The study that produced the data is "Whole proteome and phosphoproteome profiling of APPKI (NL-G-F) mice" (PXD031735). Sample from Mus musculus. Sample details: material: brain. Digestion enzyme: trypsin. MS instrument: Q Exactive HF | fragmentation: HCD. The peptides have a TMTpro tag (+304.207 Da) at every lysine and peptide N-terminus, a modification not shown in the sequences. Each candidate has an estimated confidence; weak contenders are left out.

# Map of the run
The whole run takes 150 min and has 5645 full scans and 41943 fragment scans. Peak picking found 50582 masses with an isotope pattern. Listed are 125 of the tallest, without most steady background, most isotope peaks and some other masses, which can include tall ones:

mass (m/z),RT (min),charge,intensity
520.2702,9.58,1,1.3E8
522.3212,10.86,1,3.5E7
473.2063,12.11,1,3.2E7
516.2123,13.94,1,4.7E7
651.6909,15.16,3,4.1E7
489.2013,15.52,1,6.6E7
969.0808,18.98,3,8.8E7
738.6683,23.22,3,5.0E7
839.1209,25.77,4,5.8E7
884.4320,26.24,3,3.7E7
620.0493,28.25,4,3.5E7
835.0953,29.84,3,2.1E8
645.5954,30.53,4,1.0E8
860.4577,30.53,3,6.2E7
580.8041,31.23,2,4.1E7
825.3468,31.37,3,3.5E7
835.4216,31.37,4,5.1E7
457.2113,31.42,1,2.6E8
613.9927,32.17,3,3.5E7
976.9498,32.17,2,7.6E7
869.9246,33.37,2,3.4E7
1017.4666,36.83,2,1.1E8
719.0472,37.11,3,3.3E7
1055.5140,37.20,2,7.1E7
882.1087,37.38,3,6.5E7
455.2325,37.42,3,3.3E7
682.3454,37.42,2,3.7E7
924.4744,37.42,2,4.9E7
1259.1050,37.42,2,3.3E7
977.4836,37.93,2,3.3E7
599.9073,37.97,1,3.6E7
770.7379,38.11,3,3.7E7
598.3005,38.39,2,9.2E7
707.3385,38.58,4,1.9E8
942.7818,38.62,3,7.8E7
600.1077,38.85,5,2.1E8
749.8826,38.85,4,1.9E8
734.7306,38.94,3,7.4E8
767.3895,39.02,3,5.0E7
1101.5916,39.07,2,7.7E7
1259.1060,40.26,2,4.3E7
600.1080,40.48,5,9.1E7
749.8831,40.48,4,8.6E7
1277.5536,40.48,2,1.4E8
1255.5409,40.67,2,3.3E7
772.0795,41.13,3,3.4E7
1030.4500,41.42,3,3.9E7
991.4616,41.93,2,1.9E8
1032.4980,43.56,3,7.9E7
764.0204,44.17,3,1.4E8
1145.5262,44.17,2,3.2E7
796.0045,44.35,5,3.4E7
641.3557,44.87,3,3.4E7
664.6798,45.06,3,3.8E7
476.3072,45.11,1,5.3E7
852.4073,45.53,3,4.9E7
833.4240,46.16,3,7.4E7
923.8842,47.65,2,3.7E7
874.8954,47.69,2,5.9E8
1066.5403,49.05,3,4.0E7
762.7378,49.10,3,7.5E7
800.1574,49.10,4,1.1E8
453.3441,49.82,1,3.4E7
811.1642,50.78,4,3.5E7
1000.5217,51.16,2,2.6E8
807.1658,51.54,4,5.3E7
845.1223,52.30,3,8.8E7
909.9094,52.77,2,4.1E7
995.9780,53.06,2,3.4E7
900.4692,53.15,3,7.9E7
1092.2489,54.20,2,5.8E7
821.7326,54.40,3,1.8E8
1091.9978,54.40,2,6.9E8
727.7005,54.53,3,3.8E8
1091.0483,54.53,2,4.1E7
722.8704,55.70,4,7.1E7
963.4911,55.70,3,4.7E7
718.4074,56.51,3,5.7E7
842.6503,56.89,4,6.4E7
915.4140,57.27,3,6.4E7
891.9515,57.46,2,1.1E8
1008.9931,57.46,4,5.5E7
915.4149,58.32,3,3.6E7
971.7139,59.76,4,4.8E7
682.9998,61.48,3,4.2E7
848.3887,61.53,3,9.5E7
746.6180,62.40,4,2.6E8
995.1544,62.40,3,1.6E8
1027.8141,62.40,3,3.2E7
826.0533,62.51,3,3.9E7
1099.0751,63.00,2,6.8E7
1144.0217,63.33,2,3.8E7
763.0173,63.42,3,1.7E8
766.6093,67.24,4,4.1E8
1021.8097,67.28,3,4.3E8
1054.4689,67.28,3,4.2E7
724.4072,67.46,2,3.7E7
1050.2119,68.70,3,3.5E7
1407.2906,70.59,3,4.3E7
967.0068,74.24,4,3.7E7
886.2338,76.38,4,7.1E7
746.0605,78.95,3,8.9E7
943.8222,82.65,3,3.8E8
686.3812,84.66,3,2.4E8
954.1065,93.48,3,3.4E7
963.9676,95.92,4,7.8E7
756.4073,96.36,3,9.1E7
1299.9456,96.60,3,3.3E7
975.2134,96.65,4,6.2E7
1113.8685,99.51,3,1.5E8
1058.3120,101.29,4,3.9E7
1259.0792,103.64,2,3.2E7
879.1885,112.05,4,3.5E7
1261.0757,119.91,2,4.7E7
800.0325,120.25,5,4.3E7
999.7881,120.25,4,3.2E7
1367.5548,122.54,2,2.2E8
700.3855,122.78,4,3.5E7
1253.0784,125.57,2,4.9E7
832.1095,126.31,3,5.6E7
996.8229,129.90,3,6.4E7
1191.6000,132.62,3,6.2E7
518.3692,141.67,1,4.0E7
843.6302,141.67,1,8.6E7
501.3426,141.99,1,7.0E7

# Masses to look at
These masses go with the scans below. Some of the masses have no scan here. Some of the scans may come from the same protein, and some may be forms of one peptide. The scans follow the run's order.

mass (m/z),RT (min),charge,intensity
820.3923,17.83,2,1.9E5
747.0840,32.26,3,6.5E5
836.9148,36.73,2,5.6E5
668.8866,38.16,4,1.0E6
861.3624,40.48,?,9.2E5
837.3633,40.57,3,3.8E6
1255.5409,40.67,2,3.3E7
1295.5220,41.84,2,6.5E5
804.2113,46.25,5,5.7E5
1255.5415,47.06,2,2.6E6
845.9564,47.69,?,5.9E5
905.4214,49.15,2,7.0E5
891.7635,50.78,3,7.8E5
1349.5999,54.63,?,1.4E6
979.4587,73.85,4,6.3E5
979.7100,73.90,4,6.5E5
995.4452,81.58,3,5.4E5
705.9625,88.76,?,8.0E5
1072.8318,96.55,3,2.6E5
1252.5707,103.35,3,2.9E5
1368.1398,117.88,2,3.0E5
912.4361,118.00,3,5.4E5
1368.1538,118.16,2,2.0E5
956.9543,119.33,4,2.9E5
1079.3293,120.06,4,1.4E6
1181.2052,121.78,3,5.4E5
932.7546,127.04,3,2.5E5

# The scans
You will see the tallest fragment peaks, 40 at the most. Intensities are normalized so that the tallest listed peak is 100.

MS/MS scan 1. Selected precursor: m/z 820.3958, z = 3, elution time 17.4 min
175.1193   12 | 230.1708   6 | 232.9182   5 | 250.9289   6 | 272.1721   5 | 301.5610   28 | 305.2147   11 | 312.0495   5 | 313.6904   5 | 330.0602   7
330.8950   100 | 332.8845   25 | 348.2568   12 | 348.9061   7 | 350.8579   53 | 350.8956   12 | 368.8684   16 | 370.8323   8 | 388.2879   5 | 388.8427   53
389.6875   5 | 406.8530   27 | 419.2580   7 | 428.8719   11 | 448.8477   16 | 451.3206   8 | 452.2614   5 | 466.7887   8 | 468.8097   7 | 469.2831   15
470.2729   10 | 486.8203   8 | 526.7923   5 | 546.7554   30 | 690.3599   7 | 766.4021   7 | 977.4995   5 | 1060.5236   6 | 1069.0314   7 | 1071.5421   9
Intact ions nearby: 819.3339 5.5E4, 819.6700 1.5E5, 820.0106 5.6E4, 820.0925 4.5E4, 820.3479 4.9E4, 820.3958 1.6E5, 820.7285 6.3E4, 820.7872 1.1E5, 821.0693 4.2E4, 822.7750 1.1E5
Rank 1: NTGNGTQSSM[+15.9949]GS[+79.9663]PLTRPTPR
How sure: 0.60
Other contenders: NTGNGTQSS[+79.9663]M[+15.9949]GSPLTRPTPR (prob. 0.10); NT[+79.9663]GNGTQSSM[+15.9949]GSPLTRPTPR (prob. 0.10); NTGNGTQS[+79.9663]SM[+15.9949]GSPLTRPTPR (prob. 0.05)
The fragments leave the site open.
Source protein: CLIP-associating protein 2 (Clasp2, Q8BRT1)
Peak identities for the first candidate:
y1 175.1193
y2 272.1721
tag ion 305.2147
y5++ 313.6904
b1 419.2580
y4-H2O 452.2614
y8++ 469.2831
y4 470.2729
b7 977.4995

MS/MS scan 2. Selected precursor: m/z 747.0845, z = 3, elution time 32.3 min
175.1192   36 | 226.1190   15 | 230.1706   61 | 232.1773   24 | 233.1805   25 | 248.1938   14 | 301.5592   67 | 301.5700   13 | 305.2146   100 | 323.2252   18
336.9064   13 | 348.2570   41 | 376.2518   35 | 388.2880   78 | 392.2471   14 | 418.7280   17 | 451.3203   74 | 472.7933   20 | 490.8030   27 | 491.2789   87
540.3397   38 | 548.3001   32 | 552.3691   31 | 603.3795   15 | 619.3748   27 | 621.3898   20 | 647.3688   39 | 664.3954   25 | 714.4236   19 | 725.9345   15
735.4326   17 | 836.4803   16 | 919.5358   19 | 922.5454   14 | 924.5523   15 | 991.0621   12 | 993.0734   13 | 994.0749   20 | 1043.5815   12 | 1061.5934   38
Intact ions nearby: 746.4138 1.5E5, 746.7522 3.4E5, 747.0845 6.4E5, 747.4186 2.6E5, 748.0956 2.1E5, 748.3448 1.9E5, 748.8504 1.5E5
Rank 1: ADGVKPQTNS[+79.9663]TK selected as M+1
How sure: 0.95
Source protein: Calcium/calmodulin-dependent protein kinase type II subunit beta (Camk2b, P28652)
Peak identities:
tag ion 305.2146
a1 348.2570
b1 376.2518
y1 451.3203
b2 491.2789
b5++ 540.3397
b3 548.3001
y2 552.3691
a4 619.3748
y3-H3PO4 621.3898
b4 647.3688
y4-H3PO4 735.4326
y5-H3PO4 836.4803
y7-H3PO4 1061.5934

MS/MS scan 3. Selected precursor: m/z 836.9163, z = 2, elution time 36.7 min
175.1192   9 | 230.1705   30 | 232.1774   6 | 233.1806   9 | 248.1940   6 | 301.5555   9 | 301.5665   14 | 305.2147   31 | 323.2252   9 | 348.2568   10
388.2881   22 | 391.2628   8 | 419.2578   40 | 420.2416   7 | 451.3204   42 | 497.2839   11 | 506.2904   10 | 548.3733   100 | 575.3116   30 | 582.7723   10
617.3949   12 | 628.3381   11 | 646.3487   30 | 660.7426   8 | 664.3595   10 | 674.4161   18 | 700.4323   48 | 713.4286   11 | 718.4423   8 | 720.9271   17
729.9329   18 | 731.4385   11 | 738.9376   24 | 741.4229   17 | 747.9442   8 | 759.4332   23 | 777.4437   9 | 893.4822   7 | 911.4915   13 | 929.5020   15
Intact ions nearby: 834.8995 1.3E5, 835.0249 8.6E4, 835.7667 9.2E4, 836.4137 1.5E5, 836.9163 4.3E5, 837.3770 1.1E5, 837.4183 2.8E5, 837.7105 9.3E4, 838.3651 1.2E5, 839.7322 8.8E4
Rank 1: NSS[+79.9663]AITS[+79.9663]PK
How sure: 0.80
Other contenders: NSSAIT[+79.9663]S[+79.9663]PK (prob. 0.15)
The fragments leave the site open.
Source protein: Calcium/calmodulin-dependent protein kinase type II subunit beta (Camk2b, P28652)
Peak identities for the first candidate:
tag ion 305.2147
a1 391.2628
b1 419.2578
y1 451.3204
b2 506.2904
y2 548.3733
b3-H3PO4 575.3116
y3-H3PO4 617.3949
b4-H3PO4 646.3487
y4-H3PO4 718.4423
b5-H3PO4 759.4332
y5-H2O 911.4915
y5 929.5020

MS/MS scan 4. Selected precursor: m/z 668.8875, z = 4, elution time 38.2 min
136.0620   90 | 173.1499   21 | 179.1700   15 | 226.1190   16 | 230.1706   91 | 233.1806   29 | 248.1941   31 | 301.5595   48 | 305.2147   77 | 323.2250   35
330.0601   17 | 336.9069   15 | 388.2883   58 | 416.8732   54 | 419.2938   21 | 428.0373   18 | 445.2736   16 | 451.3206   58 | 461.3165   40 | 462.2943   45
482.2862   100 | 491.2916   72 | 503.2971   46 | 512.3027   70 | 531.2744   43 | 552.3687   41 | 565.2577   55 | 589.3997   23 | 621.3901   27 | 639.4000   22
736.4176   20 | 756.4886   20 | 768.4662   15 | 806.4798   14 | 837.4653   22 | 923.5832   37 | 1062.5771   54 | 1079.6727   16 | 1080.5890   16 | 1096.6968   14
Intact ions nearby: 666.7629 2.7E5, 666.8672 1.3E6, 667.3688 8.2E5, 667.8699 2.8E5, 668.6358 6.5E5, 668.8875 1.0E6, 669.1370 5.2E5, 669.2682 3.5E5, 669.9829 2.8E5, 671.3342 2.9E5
Rank 1: KADGVKPQT[+79.9663]N[+0.9840]STK selected as M+1
How sure: 0.80
Source protein: Calcium/calmodulin-dependent protein kinase type II subunit beta (Camk2b, P28652), if the peptide is right
Peak identities:
tag ion 305.2147
y1 451.3206
b3++ 462.2943
y2 552.3687
internal-GVK 589.3997
y3-H2O 621.3901
y3 639.4000
y4-H2O 736.4176
b6++ 756.4886
y5-H3PO4 837.4653
b3 923.5832
y7-H3PO4 1062.5771
b5 1079.6727

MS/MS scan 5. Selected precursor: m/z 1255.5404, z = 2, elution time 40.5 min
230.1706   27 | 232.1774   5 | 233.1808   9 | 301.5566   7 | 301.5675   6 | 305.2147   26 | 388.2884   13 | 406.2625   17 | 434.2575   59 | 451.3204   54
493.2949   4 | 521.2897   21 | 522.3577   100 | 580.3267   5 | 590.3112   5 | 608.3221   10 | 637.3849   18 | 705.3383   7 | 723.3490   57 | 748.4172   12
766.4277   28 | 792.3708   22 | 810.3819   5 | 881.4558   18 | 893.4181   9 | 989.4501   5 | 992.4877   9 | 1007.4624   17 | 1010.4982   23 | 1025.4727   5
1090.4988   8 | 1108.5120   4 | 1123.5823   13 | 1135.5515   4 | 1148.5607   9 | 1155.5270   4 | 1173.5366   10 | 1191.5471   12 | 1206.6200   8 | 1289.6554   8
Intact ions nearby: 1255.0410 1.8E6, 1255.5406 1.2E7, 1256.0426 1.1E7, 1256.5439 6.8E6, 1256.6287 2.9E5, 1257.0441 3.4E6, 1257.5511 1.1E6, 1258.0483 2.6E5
Rank 1: ESSDSTNT[+79.9663]T[+79.9663]IEDEDAK
How sure: 0.90
Other contenders: ESSDST[+79.9663]NTT[+79.9663]IEDEDAK (prob. 0.10)
The fragments leave the site open.
Source protein: Calcium/calmodulin-dependent protein kinase type II subunit beta (Camk2b, P28652)
Peak identities for the first candidate:
tag ion 305.2147
a1 406.2625
b1 434.2575
y1 451.3204
a2 493.2949
b2 521.2897
y2 522.3577
a3 580.3267
b3-H2O 590.3112
b3 608.3221
y3 637.3849
b4-H2O 705.3383
b4 723.3490
y4-H2O 748.4172
y4 766.4277
b5-H2O 792.3708
b5 810.3819
y5 881.4558
b6-H2O 893.4181
y6-H2O 992.4877
b7-H2O 1007.4624
y6 1010.4982
b7 1025.4727
b8-H3PO4 1108.5120
y7 1123.5823
y8-H3PO4 1206.6200

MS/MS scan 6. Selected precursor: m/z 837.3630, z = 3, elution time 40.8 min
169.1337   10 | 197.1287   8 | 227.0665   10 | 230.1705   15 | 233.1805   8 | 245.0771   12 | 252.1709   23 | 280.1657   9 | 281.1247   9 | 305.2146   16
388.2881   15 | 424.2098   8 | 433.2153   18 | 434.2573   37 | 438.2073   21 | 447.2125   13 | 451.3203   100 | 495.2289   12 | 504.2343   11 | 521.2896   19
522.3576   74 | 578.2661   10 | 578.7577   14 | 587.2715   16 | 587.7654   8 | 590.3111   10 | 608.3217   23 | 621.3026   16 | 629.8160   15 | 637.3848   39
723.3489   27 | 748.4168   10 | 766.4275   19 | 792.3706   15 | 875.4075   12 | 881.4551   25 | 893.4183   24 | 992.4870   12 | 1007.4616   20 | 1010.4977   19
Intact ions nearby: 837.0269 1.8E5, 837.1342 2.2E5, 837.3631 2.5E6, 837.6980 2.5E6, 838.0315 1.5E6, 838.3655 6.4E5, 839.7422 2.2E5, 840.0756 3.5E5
Rank 1: ESSDS[+79.9663]TNTT[+79.9663]IEDEDAK
How sure: 0.40
Other contenders: ESSDS[+79.9663]TNT[+79.9663]TIEDEDAK (prob. 0.35); ESSDST[+79.9663]NTT[+79.9663]IEDEDAK (prob. 0.10); ESSDST[+79.9663]NT[+79.9663]TIEDEDAK (prob. 0.10)
The fragments leave the site open.
Source protein: Calcium/calmodulin-dependent protein kinase type II subunit beta (Camk2b, P28652)
Peak identities for the first candidate:
internal-ED-H2O 227.0665
internal-ED 245.0771
tag ion 305.2146
b1 434.2573
y1 451.3203
b2 521.2896
y2 522.3576
b3-H2O 590.3111
b3 608.3217
y3 637.3848
b4 723.3489
y4-H2O 748.4168
y4 766.4275
b5-H3PO4 792.3706
y5 881.4551
b6-H3PO4 893.4183
y6-H2O 992.4870
b7-H3PO4 1007.4616
y6 1010.4977

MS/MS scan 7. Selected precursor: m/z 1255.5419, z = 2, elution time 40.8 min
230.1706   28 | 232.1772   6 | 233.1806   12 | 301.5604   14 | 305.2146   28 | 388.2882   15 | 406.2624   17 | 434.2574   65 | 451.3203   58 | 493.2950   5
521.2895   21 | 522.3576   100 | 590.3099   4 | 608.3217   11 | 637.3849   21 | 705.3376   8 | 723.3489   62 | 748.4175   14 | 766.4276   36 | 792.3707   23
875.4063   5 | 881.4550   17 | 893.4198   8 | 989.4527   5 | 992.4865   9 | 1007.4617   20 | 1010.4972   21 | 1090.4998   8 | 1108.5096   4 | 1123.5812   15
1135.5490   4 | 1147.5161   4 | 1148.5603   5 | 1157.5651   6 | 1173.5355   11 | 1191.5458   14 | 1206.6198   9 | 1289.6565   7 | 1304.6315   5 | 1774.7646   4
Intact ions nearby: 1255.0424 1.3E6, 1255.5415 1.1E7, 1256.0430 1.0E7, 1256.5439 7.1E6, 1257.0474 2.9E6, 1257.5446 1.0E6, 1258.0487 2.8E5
Rank 1: ESSDS[+79.9663]TNTT[+79.9663]IEDEDAK
How sure: 0.40
Other contenders: ESSDST[+79.9663]NTT[+79.9663]IEDEDAK (prob. 0.30); ESSDSTNT[+79.9663]T[+79.9663]IEDEDAK (prob. 0.25)
The fragments leave the site open.
Source protein: Calcium/calmodulin-dependent protein kinase type II subunit beta (Camk2b, P28652)
Peak identities for the first candidate:
tag ion 305.2146
a1 406.2624
b1 434.2574
y1 451.3203
a2 493.2950
b2 521.2895
y2 522.3576
b3-H2O 590.3099
b3 608.3217
y3 637.3849
b4-H2O 705.3376
b4 723.3489
y4-H2O 748.4175
y4 766.4276
b5-H3PO4 792.3707
y5 881.4550
b6-H3PO4 893.4198
y6-H2O 992.4865
b7-H3PO4 1007.4617
y6 1010.4972
b8-H3PO4 1108.5096
y7 1123.5812
y8-H3PO4 1206.6198

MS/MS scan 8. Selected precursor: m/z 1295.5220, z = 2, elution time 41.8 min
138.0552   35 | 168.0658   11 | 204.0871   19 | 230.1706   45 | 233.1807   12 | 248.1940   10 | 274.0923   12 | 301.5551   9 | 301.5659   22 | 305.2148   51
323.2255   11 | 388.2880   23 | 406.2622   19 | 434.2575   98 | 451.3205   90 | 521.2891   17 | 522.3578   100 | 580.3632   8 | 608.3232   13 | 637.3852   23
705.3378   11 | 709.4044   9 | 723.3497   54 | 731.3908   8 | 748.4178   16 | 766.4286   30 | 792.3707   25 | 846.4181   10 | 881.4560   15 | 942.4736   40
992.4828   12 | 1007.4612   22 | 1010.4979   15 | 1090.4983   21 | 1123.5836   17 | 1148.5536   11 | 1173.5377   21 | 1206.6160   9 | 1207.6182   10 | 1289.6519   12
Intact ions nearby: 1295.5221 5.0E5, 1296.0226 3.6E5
Compared with scan 5, this peptide measures about 79.96 Da heavier. Recurring here: scan 5's b4, y1, y2, y3, y4, y5, y6 and y7.
Rank 1: ESSDS[+79.9663]TNT[+79.9663]T[+79.9663]IEDEDAK
How sure: 0.55
Other contenders: ESSDST[+79.9663]NT[+79.9663]T[+79.9663]IEDEDAK (prob. 0.30); ESSDS[+79.9663]T[+79.9663]NTT[+79.9663]IEDEDAK (prob. 0.10)
The fragments leave the site open.
Source protein: Calcium/calmodulin-dependent protein kinase type II subunit beta (Camk2b, P28652)
Peak identities for the first candidate:
tag ion 305.2148
a1 406.2622
b1 434.2575
y1 451.3205
b2 521.2891
y2 522.3578
b3 608.3232
y3 637.3852
b4-H2O 705.3378
b4 723.3497
y4-H2O 748.4178
y4 766.4286
b5-H3PO4 792.3707
y5 881.4560
y6-H2O 992.4828
b7-H3PO4 1007.4612
y6 1010.4979
y7 1123.5836
y8-H3PO4 1206.6160
y8-H3PO4 isotope 1207.6182

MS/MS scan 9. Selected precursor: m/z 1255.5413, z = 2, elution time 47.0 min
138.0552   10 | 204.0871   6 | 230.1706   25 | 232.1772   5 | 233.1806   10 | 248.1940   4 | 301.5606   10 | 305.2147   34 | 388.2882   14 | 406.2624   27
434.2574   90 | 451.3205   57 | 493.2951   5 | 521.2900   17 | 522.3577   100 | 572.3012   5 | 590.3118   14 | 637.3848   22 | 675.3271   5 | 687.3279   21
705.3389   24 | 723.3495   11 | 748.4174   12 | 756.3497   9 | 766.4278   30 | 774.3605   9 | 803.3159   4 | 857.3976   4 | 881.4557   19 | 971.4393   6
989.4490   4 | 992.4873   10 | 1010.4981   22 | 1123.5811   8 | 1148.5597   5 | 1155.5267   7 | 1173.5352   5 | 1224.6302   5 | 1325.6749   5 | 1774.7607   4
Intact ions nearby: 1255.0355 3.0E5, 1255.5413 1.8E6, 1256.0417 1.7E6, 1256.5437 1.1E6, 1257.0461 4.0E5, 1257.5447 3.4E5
Rank 1: ESS[+79.9663]DS[+79.9663]TNTTIEDEDAK
How sure: 0.40
Other contenders: ESSDS[+79.9663]T[+79.9663]NTTIEDEDAK (prob. 0.35); ESS[+79.9663]DST[+79.9663]NTTIEDEDAK (prob. 0.20)
The fragments leave the site open.
Source protein: Calcium/calmodulin-dependent protein kinase type II subunit beta (Camk2b, P28652)
Peak identities for the first candidate:
tag ion 305.2147
a1 406.2624
b1 434.2574
y1 451.3205
a2 493.2951
b2 521.2900
y2 522.3577
b3-H3PO4 590.3118
y3 637.3848
b4-H3PO4 705.3389
y4-H2O 748.4174
y4 766.4278
b4 803.3159
y5 881.4557
y6-H2O 992.4873
y6 1010.4981
y7 1123.5811
y8 1224.6302
y9 1325.6749

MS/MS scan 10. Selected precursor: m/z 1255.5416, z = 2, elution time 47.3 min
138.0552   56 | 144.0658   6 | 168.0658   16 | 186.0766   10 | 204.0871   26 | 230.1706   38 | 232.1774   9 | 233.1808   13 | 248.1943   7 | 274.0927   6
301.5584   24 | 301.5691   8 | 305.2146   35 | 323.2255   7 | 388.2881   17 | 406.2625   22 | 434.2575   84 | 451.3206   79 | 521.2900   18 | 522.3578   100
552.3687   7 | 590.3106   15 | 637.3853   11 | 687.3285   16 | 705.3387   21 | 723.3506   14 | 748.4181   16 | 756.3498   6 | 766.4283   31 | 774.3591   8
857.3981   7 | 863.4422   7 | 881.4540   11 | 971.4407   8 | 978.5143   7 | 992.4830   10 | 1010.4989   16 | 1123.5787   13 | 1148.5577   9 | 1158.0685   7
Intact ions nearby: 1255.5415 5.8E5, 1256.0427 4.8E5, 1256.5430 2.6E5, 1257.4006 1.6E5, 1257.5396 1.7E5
Rank 1: ESSDS[+79.9663]T[+79.9663]NTTIEDEDAK
How sure: 0.30
Other contenders: ESSDS[+79.9663]TNT[+79.9663]TIEDEDAK (prob. 0.25); ESSDS[+79.9663]TNTT[+79.9663]IEDEDAK (prob. 0.15); ESSDST[+79.9663]NT[+79.9663]TIEDEDAK (prob. 0.10)
The fragments leave the site open.
Source protein: Calcium/calmodulin-dependent protein kinase type II subunit beta (Camk2b, P28652)
Peak identities for the first candidate:
tag ion 305.2146
a1 406.2625
b1 434.2575
y1 451.3206
b2 521.2900
y2 522.3578
b3-H2O 590.3106
y3 637.3853
b4-H2O 705.3387
b4 723.3506
y4-H2O 748.4181
y4 766.4283
y5-H2O 863.4422
y5 881.4540
y6-H2O 992.4830
y6 1010.4989
y7 1123.5787

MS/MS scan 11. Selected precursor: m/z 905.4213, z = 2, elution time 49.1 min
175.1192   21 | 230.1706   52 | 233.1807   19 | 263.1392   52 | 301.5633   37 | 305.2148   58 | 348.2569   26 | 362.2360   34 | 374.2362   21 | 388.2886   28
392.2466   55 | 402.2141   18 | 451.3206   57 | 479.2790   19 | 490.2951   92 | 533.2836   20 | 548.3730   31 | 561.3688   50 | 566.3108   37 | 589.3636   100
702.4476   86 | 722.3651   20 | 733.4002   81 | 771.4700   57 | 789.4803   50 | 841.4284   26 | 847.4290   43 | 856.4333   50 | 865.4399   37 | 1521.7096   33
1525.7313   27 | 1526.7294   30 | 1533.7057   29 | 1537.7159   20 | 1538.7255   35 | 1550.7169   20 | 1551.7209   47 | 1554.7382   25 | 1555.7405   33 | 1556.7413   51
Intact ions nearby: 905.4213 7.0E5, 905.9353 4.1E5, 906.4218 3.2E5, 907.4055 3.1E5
Rank 1: SSSS[+79.9663]SQESLNRPF
How sure: 0.50
Other contenders: SSSSS[+79.9663]QESLNRPF (prob. 0.40)
The fragments leave the site open.
Source protein: CLIP-associating protein 2 (Clasp2, Q8BRT1)
Peak identities for the first candidate:
y2 263.1392
tag ion 305.2148
b1 392.2466
y3-NH3 402.2141
b2 479.2790
y4 533.2836
b3 566.3108
b5-H3PO4 722.3651
y6 733.4002
p-H3PO4++ 856.4333

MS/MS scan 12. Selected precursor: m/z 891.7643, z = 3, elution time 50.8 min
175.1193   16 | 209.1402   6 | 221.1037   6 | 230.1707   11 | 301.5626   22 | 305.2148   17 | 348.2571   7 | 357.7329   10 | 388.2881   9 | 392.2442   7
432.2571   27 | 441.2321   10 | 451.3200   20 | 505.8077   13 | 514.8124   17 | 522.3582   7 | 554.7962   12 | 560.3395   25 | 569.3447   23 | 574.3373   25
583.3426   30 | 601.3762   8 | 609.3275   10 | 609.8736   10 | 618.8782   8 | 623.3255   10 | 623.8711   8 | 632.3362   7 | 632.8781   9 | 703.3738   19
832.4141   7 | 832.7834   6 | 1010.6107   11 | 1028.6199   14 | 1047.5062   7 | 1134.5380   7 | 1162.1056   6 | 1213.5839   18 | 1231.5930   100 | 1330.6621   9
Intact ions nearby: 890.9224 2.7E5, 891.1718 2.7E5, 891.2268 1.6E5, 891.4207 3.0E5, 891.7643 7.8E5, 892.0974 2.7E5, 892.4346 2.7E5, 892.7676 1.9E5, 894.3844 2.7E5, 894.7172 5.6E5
Rank 1: ARS[+79.9663]LS[+79.9663]VQHVPSSQEAAEGSIR
How sure: 0.99
Source protein: Neuronal acetylcholine receptor subunit alpha-4 (Chrna4, O70174)
Peak identities:
y1 175.1193
tag ion 305.2148
a1 348.2571
b4-H3PO4++ 357.7329
y4 432.2571
b5-H3PO4++ 441.2321
b7-H3PO4++ 554.7962
b3-H3PO4 601.3762
b8-H3PO4++ 623.3255
y6 632.3362
y7 703.3738
y8 832.4141
y10 1047.5062
y11 1134.5380
y12-H2O 1213.5839
y12 1231.5930
y13 1330.6621

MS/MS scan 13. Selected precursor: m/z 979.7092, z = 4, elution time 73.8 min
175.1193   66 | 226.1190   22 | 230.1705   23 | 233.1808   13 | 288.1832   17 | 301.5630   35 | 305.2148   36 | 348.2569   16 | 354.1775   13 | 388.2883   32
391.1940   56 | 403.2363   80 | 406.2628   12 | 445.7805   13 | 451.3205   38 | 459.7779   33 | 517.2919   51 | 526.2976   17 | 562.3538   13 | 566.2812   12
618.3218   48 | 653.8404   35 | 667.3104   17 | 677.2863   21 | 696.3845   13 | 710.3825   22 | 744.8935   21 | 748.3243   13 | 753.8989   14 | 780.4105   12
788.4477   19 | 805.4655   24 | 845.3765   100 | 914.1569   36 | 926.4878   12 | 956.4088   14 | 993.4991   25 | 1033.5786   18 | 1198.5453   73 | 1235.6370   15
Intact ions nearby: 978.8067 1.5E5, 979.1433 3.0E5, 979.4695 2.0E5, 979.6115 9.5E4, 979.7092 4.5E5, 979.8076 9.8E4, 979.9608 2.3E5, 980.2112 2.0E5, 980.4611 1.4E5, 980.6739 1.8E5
Rank 1: NRFT[+79.9663]IDSDAISASS[+79.9663]PEKEPQQPAGGGDTDR selected as M+1
How sure: 0.80
Other contenders: NRFT[+79.9663]IDSDAISAS[+79.9663]SPEKEPQQPAGGGDTDR selected as M+1 (prob. 0.15)
The fragments leave the site open.
Source protein: Rho guanine nucleotide exchange factor TIAM1 (Tiam1, Q60610)
Peak identities for the first candidate:
y1 175.1193
internal-PQ 226.1190
b2++ 288.1832
tag ion 305.2148
internal-PQQ 354.1775
y3 391.1940
b4-H3PO4++ 403.2363
b5-H3PO4++ 459.7779
b6-H3PO4++ 517.2919
internal-EK 562.3538
b6++ 566.2812
b8-H3PO4++ 618.3218
b9-H3PO4++ 653.8404
b8++ 667.3104
y7 677.2863
b10-H3PO4++ 710.3825
y8 748.3243
b11-H3PO4++ 753.8989
internal-PEKE 788.4477
b4-H3PO4 805.4655
y9 845.3765
y10-NH3 956.4088
y16++ 993.4991
b6-H3PO4 1033.5786
y12 1198.5453
b8-H3PO4 1235.6370

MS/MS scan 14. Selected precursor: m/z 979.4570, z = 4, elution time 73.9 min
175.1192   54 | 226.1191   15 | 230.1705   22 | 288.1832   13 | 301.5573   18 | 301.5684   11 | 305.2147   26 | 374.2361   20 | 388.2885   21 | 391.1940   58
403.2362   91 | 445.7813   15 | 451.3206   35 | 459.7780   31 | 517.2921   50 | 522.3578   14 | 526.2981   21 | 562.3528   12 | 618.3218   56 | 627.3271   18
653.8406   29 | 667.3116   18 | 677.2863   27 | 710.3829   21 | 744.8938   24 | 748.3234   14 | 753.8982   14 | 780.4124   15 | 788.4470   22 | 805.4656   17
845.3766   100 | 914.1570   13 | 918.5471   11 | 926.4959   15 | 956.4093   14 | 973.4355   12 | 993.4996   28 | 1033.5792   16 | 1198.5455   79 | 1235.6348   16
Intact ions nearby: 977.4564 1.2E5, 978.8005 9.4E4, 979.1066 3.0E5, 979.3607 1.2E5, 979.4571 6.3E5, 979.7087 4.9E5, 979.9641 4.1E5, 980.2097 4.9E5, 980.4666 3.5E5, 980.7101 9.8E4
Rank 1: NRFT[+79.9663]IDSDAISASS[+79.9663]PEKEPQQPAGGGDTDR
How sure: 0.85
Other contenders: NRFT[+79.9663]IDSDAISAS[+79.9663]SPEKEPQQPAGGGDTDR (prob. 0.10)
The fragments leave the site open.
Source protein: Rho guanine nucleotide exchange factor TIAM1 (Tiam1, Q60610)
Peak identities for the first candidate:
y1 175.1192
internal-PQ 226.1191
b2++ 288.1832
tag ion 305.2147
y3 391.1940
b4-H3PO4++ 403.2362
b5-H3PO4++ 459.7780
b6-H3PO4++ 517.2921
internal-EK 562.3528
b8-H3PO4++ 618.3218
b9-H3PO4++ 653.8406
b8++ 667.3116
y7 677.2863
b10-H3PO4++ 710.3829
y8 748.3234
b11-H3PO4++ 753.8982
internal-PEKE 788.4470
b4-H3PO4 805.4656
y9 845.3766
b5-H3PO4 918.5471
y10-NH3 956.4093
y10 973.4355
y16++ 993.4996
b6-H3PO4 1033.5792
y12 1198.5455
b8-H3PO4 1235.6348

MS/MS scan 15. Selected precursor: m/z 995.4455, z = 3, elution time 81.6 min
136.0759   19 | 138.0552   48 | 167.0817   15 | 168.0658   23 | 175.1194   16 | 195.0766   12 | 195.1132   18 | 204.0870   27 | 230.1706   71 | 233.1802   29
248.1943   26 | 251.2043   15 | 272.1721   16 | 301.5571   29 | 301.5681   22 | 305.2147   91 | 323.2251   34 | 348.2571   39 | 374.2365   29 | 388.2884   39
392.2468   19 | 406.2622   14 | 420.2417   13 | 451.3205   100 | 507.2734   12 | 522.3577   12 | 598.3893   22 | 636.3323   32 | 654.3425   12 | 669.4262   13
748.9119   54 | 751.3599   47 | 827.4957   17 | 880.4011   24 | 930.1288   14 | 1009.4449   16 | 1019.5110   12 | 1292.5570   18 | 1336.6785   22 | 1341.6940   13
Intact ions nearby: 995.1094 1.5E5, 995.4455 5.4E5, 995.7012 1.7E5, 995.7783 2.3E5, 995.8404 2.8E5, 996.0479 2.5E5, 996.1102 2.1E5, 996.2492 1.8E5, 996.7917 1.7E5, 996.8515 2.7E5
Rank 1: S[+79.9663]FDDEES[+79.9663]VDGNRPSSAASAFK
How sure: 0.75
Other contenders: S[+79.9663]FDDEESVDGNRPSS[+79.9663]AASAFK (prob. 0.05); S[+79.9663]FDDEESVDGNRPS[+79.9663]SAASAFK (prob. 0.05)
The fragments leave the site open.
Source protein: CLIP-associating protein 2 (Clasp2, Q8BRT1)
Peak identities for the first candidate:
tag ion 305.2147
y1 451.3205
y2 598.3893
b3-H3PO4 636.3323
y3 669.4262
y12++ 748.9119
b4-H3PO4 751.3599
y5 827.4957
b5-H3PO4 880.4011
b6-H3PO4 1009.4449
y17-H3PO4++ 1019.5110

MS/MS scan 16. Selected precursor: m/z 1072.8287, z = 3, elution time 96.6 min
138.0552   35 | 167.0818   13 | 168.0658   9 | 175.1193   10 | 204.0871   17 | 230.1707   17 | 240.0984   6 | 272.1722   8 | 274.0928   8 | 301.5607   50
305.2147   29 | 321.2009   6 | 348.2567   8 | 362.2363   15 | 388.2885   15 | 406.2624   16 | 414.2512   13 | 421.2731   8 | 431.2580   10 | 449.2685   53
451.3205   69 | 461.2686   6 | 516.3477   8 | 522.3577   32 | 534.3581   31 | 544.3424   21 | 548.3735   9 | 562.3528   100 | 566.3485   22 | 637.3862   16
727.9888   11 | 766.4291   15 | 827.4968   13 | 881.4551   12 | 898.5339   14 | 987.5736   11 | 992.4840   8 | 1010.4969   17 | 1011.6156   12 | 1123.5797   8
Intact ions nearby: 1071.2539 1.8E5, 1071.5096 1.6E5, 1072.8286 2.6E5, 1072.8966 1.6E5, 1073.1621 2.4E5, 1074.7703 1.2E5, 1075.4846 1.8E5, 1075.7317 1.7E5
Rank 1: GSLPPAALES[+79.9663]SDS[+79.9663]TNTTIEDEDAK
How sure: 0.15
Other contenders: GSLPPAALES[+79.9663]S[+79.9663]DSTNTTIEDEDAK (prob. 0.15); GSLPPAALES[+79.9663]SDST[+79.9663]NTTIEDEDAK (prob. 0.10); GSLPPAALESS[+79.9663]DS[+79.9663]TNTTIEDEDAK (prob. 0.10)
The fragments leave the site open.
Source protein: a variant or close relative of Calcium/calmodulin-dependent protein kinase type II subunit beta (Camk2b, P28652), if the peptide is right
Peak identities for the first candidate:
tag ion 305.2147
b1 362.2363
a2 421.2731
b2-H2O 431.2580
b2 449.2685
y1 451.3205
y2 522.3577
a3 534.3581
b3-H2O 544.3424
b3 562.3528
y3 637.3862
y4 766.4291
b6 827.4968
y5 881.4551
b7 898.5339
y6-H2O 992.4840
y6 1010.4969
b8 1011.6156
y7 1123.5797

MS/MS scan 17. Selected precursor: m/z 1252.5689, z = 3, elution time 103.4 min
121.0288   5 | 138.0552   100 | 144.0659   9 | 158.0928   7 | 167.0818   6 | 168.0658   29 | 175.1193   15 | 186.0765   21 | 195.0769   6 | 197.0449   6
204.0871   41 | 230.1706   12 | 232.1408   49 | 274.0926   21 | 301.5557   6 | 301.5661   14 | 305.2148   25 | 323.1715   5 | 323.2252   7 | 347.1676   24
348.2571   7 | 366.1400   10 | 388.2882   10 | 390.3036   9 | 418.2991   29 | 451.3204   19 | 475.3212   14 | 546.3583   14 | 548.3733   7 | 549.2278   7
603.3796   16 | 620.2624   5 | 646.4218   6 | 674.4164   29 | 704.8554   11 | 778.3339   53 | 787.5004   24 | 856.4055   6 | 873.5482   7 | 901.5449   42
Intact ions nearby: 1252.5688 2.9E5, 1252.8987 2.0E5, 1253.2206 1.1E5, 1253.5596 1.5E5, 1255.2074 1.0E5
Rank 1: LGAGALNPGS[+79.9663]YASLEDTS[+79.9663]DKM[+15.9949]DGTASDDGR
How sure: 0.15
Other contenders: LGAGALNPGS[+79.9663]YAS[+79.9663]LEDTSDKM[+15.9949]DGTASDDGR (prob. 0.15); LGAGALNPGS[+79.9663]YASLEDT[+79.9663]SDKM[+15.9949]DGTASDDGR (prob. 0.10); LGAGALNPGSYAS[+79.9663]LEDTS[+79.9663]DKM[+15.9949]DGTASDDGR (prob. 0.10)
The fragments leave the site open.
Source protein: CLIP-associating protein 2 (Clasp2, Q8BRT1), if the peptide is right
Peak identities for the first candidate:
y1-NH3 158.0928
y1 175.1193
y2 232.1408
tag ion 305.2148
y3 347.1676
a1 390.3036
b1 418.2991
b2 475.3212
b3 546.3583
y5 549.2278
b4 603.3796
y6 620.2624
a5 646.4218
b5 674.4164
y8 778.3339
b6 787.5004
a7 873.5482
b7 901.5449

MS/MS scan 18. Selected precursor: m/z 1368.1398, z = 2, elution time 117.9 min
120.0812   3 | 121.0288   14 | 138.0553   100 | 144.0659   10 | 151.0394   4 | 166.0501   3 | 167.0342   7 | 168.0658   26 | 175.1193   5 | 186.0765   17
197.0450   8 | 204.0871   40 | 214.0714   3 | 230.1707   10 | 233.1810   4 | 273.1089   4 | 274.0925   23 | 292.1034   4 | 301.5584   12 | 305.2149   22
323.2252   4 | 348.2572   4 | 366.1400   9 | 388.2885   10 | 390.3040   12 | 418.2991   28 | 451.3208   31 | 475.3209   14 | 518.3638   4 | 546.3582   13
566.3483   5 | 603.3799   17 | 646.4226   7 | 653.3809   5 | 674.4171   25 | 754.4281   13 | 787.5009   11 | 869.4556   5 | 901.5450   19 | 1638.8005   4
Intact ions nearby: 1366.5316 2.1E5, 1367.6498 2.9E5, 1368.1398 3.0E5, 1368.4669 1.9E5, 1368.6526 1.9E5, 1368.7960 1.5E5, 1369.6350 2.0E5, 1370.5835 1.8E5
Rank 1: LGAGALNPGS[+79.9663]YAS[+79.9663]LEDTSDK selected as M+1
How sure: 0.40
Other contenders: LGAGALNPGSY[+79.9663]AS[+79.9663]LEDTSDK selected as M+1 (prob. 0.30); LGAGALNPGS[+79.9663]Y[+79.9663]ASLEDTSDK selected as M+1 (prob. 0.20)
The fragments leave the site open.
Source protein: CLIP-associating protein 2 (Clasp2, Q8BRT1)
Peak identities for the first candidate:
tag ion 305.2149
a1 390.3040
b1 418.2991
y1 451.3208
b2 475.3209
a3 518.3638
b3 546.3582
y2 566.3483
b4 603.3799
a5 646.4226
y3 653.3809
b5 674.4171
y4 754.4281
b6 787.5009
y5 869.4556
b7 901.5450

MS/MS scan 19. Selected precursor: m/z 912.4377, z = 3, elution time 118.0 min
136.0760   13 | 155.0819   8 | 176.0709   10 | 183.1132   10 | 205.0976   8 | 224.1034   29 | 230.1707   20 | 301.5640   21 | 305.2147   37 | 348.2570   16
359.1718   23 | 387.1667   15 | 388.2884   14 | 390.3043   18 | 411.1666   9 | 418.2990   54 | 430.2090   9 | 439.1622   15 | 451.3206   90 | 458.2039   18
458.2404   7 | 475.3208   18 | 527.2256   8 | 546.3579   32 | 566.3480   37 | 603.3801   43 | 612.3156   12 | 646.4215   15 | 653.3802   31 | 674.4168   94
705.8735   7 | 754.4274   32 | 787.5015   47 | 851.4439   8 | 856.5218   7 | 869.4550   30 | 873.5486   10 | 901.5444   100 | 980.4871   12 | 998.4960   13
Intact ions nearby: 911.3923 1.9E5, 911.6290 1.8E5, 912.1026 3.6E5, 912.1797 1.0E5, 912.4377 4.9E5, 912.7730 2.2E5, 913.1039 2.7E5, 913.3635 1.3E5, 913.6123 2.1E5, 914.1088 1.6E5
Rank 1: LGAGALNPGS[+79.9663]YAS[+79.9663]LEDTSDK selected as M+1
How sure: 0.55
Other contenders: LGAGALNPGS[+79.9663]Y[+79.9663]ASLEDTSDK selected as M+1 (prob. 0.20); LGAGALNPGSY[+79.9663]AS[+79.9663]LEDTSDK selected as M+1 (prob. 0.20)
The fragments leave the site open.
Source protein: CLIP-associating protein 2 (Clasp2, Q8BRT1)
Peak identities for the first candidate:
imm(Y) 136.0760
internal-PG 155.0819
tag ion 305.2147
a1 390.3043
b1 418.2990
y1 451.3206
b2 475.3208
b3 546.3579
y2 566.3480
b4 603.3801
a5 646.4215
y3 653.3802
b5 674.4168
y4 754.4274
b6 787.5015
y5-H2O 851.4439
y5 869.4550
a7 873.5486
b7 901.5444
y6-H2O 980.4871
y6 998.4960

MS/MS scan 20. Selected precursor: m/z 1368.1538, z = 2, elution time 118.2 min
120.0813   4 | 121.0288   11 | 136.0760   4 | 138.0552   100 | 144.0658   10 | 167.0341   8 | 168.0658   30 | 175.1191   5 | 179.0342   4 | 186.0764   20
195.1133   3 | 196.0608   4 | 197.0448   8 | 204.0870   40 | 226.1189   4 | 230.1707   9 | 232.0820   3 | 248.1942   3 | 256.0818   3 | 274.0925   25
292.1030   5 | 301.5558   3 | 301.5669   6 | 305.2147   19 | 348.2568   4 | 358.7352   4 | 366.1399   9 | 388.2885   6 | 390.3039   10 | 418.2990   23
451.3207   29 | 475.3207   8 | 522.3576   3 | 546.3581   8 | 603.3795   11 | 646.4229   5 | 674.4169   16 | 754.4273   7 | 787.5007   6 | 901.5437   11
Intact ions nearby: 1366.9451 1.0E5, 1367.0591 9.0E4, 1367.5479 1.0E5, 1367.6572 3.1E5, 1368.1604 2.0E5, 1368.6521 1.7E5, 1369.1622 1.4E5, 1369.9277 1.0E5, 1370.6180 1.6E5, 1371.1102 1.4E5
Rank 1: LGAGALNPGS[+79.9663]YAS[+79.9663]LEDTSDK selected as M+1
How sure: 0.35
Other contenders: LGAGALNPGSY[+79.9663]AS[+79.9663]LEDTSDK selected as M+1 (prob. 0.25); LGAGALNPGS[+79.9663]Y[+79.9663]ASLEDTSDK selected as M+1 (prob. 0.15)
The fragments leave the site open.
Source protein: CLIP-associating protein 2 (Clasp2, Q8BRT1), if the peptide is right
Peak identities for the first candidate:
imm(Y) 136.0760
tag ion 305.2147
a1 390.3039
b1 418.2990
y1 451.3207
b2 475.3207
b3 546.3581
b4 603.3795
a5 646.4229
b5 674.4169
y4 754.4273
b6 787.5007
b7 901.5437

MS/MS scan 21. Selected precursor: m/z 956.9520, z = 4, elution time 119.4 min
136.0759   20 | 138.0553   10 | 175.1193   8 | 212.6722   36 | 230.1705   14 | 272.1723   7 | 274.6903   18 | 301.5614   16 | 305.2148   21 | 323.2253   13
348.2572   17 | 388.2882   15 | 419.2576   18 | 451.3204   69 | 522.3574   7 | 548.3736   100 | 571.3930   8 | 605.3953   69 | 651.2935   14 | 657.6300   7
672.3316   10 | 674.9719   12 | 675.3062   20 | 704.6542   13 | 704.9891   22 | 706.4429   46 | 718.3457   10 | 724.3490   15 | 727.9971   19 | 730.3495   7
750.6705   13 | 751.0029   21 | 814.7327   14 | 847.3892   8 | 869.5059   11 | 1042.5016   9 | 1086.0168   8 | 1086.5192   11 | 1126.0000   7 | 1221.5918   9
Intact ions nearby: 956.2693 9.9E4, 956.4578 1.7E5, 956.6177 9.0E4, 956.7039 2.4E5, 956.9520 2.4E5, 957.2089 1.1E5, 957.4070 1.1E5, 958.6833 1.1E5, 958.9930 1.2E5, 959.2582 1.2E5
Rank 1: not identified

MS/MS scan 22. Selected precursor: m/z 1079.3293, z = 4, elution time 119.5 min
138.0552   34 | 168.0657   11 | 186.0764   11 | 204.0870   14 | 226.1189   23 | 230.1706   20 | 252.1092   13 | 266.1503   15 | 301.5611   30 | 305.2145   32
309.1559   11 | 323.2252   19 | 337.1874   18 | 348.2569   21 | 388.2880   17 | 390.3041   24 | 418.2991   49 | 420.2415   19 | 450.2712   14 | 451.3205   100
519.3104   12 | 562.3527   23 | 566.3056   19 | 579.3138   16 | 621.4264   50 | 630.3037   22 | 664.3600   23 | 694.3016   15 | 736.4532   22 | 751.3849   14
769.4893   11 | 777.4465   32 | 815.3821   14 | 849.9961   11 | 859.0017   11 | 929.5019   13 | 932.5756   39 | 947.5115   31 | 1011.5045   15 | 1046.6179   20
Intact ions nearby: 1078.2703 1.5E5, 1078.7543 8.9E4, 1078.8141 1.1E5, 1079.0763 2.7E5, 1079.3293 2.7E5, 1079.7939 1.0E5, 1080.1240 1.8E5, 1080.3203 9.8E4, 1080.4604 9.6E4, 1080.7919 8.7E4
Rank 1: NSSAITS[+79.9663]PKGS[+79.9663]LPPAALEPQTTVIHNPVDGIK selected as M+2
How sure: 0.20
Other contenders: NSSAITS[+79.9663]PKGSLPPAALEPQTT[+79.9663]VIHNPVDGIK selected as M+2 (prob. 0.20); NSSAITS[+79.9663]PKGSLPPAALEPQT[+79.9663]TVIHNPVDGIK selected as M+2 (prob. 0.20); NSSAIT[+79.9663]SPKGS[+79.9663]LPPAALEPQTTVIHNPVDGIK selected as M+2 (prob. 0.05)
The fragments leave the site open.
Source protein: Calcium/calmodulin-dependent protein kinase type II subunit beta (Camk2b, P28652), if the peptide is right
Peak identities for the first candidate:
internal-PPA 266.1503
tag ion 305.2145
internal-PPAA 337.1874
internal-PPAAL 450.2712
y1 451.3205
internal-PPAALE 579.3138
y3 621.4264
b4 664.3600
y4 736.4532
b5 777.4465
y6 932.5756
b7-H3PO4 947.5115
y7 1046.6179

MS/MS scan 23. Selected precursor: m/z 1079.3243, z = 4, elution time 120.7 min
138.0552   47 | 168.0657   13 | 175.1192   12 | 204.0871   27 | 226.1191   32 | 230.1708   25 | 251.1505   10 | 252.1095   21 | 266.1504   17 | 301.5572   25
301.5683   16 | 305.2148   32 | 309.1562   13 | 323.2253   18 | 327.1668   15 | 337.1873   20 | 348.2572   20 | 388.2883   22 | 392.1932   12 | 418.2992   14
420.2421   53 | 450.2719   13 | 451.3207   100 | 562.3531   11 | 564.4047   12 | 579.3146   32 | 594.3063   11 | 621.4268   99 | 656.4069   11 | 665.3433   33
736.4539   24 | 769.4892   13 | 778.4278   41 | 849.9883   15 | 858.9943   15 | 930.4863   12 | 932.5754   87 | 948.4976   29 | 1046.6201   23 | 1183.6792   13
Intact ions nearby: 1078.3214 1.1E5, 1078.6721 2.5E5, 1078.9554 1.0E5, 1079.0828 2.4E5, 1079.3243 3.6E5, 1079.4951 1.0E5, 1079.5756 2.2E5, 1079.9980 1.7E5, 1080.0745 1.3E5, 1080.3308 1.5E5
Rank 1: N[+0.9840]SSAIT[+79.9663]S[+79.9663]PKGSLPPAALEPQTTVIHNPVDGIK selected as M+1
How sure: 0.90
Source protein: Calcium/calmodulin-dependent protein kinase type II subunit beta (Camk2b, P28652)
Peak identities:
internal-PQ 226.1191
internal-IH 251.1505
internal-HN 252.1095
internal-PPA 266.1504
tag ion 305.2148
internal-PQT-H2O 309.1562
internal-PQT 327.1668
internal-PPAA 337.1873
b1 420.2421
internal-PPAAL 450.2719
y1 451.3207
y2 564.4047
internal-PPAALE 579.3146
b3 594.3063
y3 621.4268
b4 665.3433
y4 736.4539
b5 778.4278
y6 932.5754
y7 1046.6201
y8 1183.6792

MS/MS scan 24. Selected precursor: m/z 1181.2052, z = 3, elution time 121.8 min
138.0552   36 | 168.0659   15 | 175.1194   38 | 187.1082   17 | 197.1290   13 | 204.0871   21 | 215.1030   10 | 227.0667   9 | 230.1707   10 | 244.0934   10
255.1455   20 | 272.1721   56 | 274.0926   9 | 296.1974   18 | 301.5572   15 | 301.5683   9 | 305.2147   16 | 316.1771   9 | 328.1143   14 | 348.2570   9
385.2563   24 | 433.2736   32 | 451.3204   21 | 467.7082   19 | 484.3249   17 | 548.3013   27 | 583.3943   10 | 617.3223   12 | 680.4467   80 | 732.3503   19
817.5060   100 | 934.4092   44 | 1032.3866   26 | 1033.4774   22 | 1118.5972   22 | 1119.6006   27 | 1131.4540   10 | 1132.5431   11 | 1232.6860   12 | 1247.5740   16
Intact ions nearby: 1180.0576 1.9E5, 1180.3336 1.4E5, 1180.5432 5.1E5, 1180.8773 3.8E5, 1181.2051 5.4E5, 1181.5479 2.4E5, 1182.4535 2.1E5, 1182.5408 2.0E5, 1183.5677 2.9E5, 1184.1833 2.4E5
Rank 1: QDS[+79.9663]DSDVVDVEDTEQDFIGEDHPVVIPR selected as M+2
How sure: 0.90
Other contenders: QDSDS[+79.9663]DVVDVEDTEQDFIGEDHPVVIPR selected as M+2 (prob. 0.05)
The fragments leave the site open.
Source protein: Calmodulin-regulated spectrin-associated protein 1 (Camsap1, A2AHC3)
Peak identities for the first candidate:
y1 175.1194
internal-DV-CO 187.1082
internal-PV 197.1290
internal-DV 215.1030
internal-QD 244.0934
y2-NH3 255.1455
y2 272.1721
internal-PVV 296.1974
tag ion 305.2147
y3 385.2563
b1 433.2736
y4 484.3249
b2 548.3013
y5 583.3943
b3-H3PO4 617.3223
y6 680.4467
b4-H3PO4 732.3503
y7 817.5060
b6-H3PO4 934.4092
b6 1032.3866
b7-H3PO4 1033.4774
y10 1118.5972
y10 isotope 1119.6006
b7 1131.4540
b8-H3PO4 1132.5431
b9-H3PO4 1247.5740

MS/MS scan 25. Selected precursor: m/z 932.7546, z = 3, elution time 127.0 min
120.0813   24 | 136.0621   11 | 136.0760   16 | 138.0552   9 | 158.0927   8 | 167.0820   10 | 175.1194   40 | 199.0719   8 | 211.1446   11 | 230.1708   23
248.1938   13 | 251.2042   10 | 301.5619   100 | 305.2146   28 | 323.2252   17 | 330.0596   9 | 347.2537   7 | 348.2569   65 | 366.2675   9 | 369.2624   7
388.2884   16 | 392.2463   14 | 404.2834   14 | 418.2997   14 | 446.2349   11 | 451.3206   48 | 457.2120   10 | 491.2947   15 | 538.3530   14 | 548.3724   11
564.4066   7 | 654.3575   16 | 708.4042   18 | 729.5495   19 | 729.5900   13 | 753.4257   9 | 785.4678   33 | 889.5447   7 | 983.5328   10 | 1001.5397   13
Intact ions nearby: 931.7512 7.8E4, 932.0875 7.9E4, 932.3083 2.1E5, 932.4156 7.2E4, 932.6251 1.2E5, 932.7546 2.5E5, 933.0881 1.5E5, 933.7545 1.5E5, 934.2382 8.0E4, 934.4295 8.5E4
Rank 1: WYVGS[+79.9663]QS[+79.9663]PSSHDSEPWTILR
How sure: 0.25
Other contenders: WYVGSQS[+79.9663]PSS[+79.9663]HDSEPWTILR (prob. 0.20); WYVGS[+79.9663]QSPSS[+79.9663]HDSEPWTILR (prob. 0.15); WYVGSQS[+79.9663]PS[+79.9663]SHDSEPWTILR (prob. 0.10)
The fragments leave the site open.
Source protein: Calmodulin-regulated spectrin-associated protein 1 (Camsap1, A2AHC3), if the peptide is right
Peak identities for the first candidate:
imm(Y) 136.0760
y1-NH3 158.0927
y1 175.1194
tag ion 305.2146
b1 491.2947
b2 654.3575
b3 753.4257
y6 785.4678
y8-H2O 983.5328
y8 1001.5397

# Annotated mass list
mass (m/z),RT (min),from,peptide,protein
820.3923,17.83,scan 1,NTGNGTQSSM[+15.9949]GS[+79.9663]PLTRPTPR (site uncertain),Clasp2
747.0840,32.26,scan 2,ADGVKPQTNS[+79.9663]TK selected as M+1,Camk2b
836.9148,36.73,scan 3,NSS[+79.9663]AITS[+79.9663]PK (site uncertain),Camk2b
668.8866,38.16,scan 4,KADGVKPQT[+79.9663]N[+0.9840]STK selected as M+1 (uncertain),"Camk2b, if the peptide is right"
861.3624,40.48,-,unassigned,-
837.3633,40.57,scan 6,ESSDS[+79.9663]TNTT[+79.9663]IEDEDAK (site uncertain),Camk2b
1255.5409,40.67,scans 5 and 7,ESSDSTNT[+79.9663]T[+79.9663]IEDEDAK (site uncertain),Camk2b
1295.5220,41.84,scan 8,ESSDS[+79.9663]TNT[+79.9663]T[+79.9663]IEDEDAK (site uncertain),Camk2b
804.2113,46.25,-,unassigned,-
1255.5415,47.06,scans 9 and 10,ESS[+79.9663]DS[+79.9663]TNTTIEDEDAK (site uncertain),Camk2b
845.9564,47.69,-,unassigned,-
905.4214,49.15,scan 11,SSSS[+79.9663]SQESLNRPF (site uncertain),Clasp2
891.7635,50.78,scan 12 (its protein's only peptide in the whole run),ARS[+79.9663]LS[+79.9663]VQHVPSSQEAAEGSIR,Chrna4 (rests on one peptide)
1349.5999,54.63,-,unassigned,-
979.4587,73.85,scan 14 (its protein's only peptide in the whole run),NRFT[+79.9663]IDSDAISASS[+79.9663]PEKEPQQPAGGGDTDR (site uncertain),Tiam1 (rests on one peptide)
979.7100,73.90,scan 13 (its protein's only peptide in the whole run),NRFT[+79.9663]IDSDAISASS[+79.9663]PEKEPQQPAGGGDTDR selected as M+1 (site uncertain),Tiam1 (rests on one peptide)
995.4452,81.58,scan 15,S[+79.9663]FDDEES[+79.9663]VDGNRPSSAASAFK (site uncertain),Clasp2
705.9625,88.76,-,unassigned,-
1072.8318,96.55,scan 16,GSLPPAALES[+79.9663]SDS[+79.9663]TNTTIEDEDAK (only a guess),"a variant or close relative of Camk2b, if the peptide is right"
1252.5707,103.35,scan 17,LGAGALNPGS[+79.9663]YASLEDTS[+79.9663]DKM[+15.9949]DGTASDDGR (only a guess),"Clasp2, if the peptide is right"
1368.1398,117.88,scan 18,LGAGALNPGS[+79.9663]YAS[+79.9663]LEDTSDK selected as M+1 (site uncertain),Clasp2
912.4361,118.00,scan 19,LGAGALNPGS[+79.9663]YAS[+79.9663]LEDTSDK selected as M+1 (site uncertain),Clasp2
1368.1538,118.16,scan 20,LGAGALNPGS[+79.9663]YAS[+79.9663]LEDTSDK selected as M+1 (only a guess),"Clasp2, if the peptide is right"
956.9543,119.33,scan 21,unassigned,-
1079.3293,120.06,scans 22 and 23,N[+0.9840]SSAIT[+79.9663]S[+79.9663]PKGSLPPAALEPQTTVIHNPVDGIK selected as M+1,Camk2b
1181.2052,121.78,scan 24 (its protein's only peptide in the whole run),QDS[+79.9663]DSDVVDVEDTEQDFIGEDHPVVIPR selected as M+2 (site uncertain),Camsap1 (rests on one peptide)
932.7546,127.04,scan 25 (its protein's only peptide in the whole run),WYVGS[+79.9663]QS[+79.9663]PSSHDSEPWTILR (only a guess),"Camsap1, if the peptide is right (rests on one peptide)"

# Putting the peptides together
- Scans 1, 11, 15, 18 and 19: 4 peptides of CLIP-associating protein 2 (Clasp2, Q8BRT1). These scans cover residues 14-34, 329-341, 401-420 and 873-892 of its 1286 residues. Scans 17 and 20 may belong here too.
- Scans 2, 3, 5, 6, 7, 8, 9, 10 and 23: 4 peptides of Calcium/calmodulin-dependent protein kinase type II subunit beta (Camk2b, P28652). These scans cover residues 349-408 of its 542 residues. Scans 4, 16 and 22 may belong here too.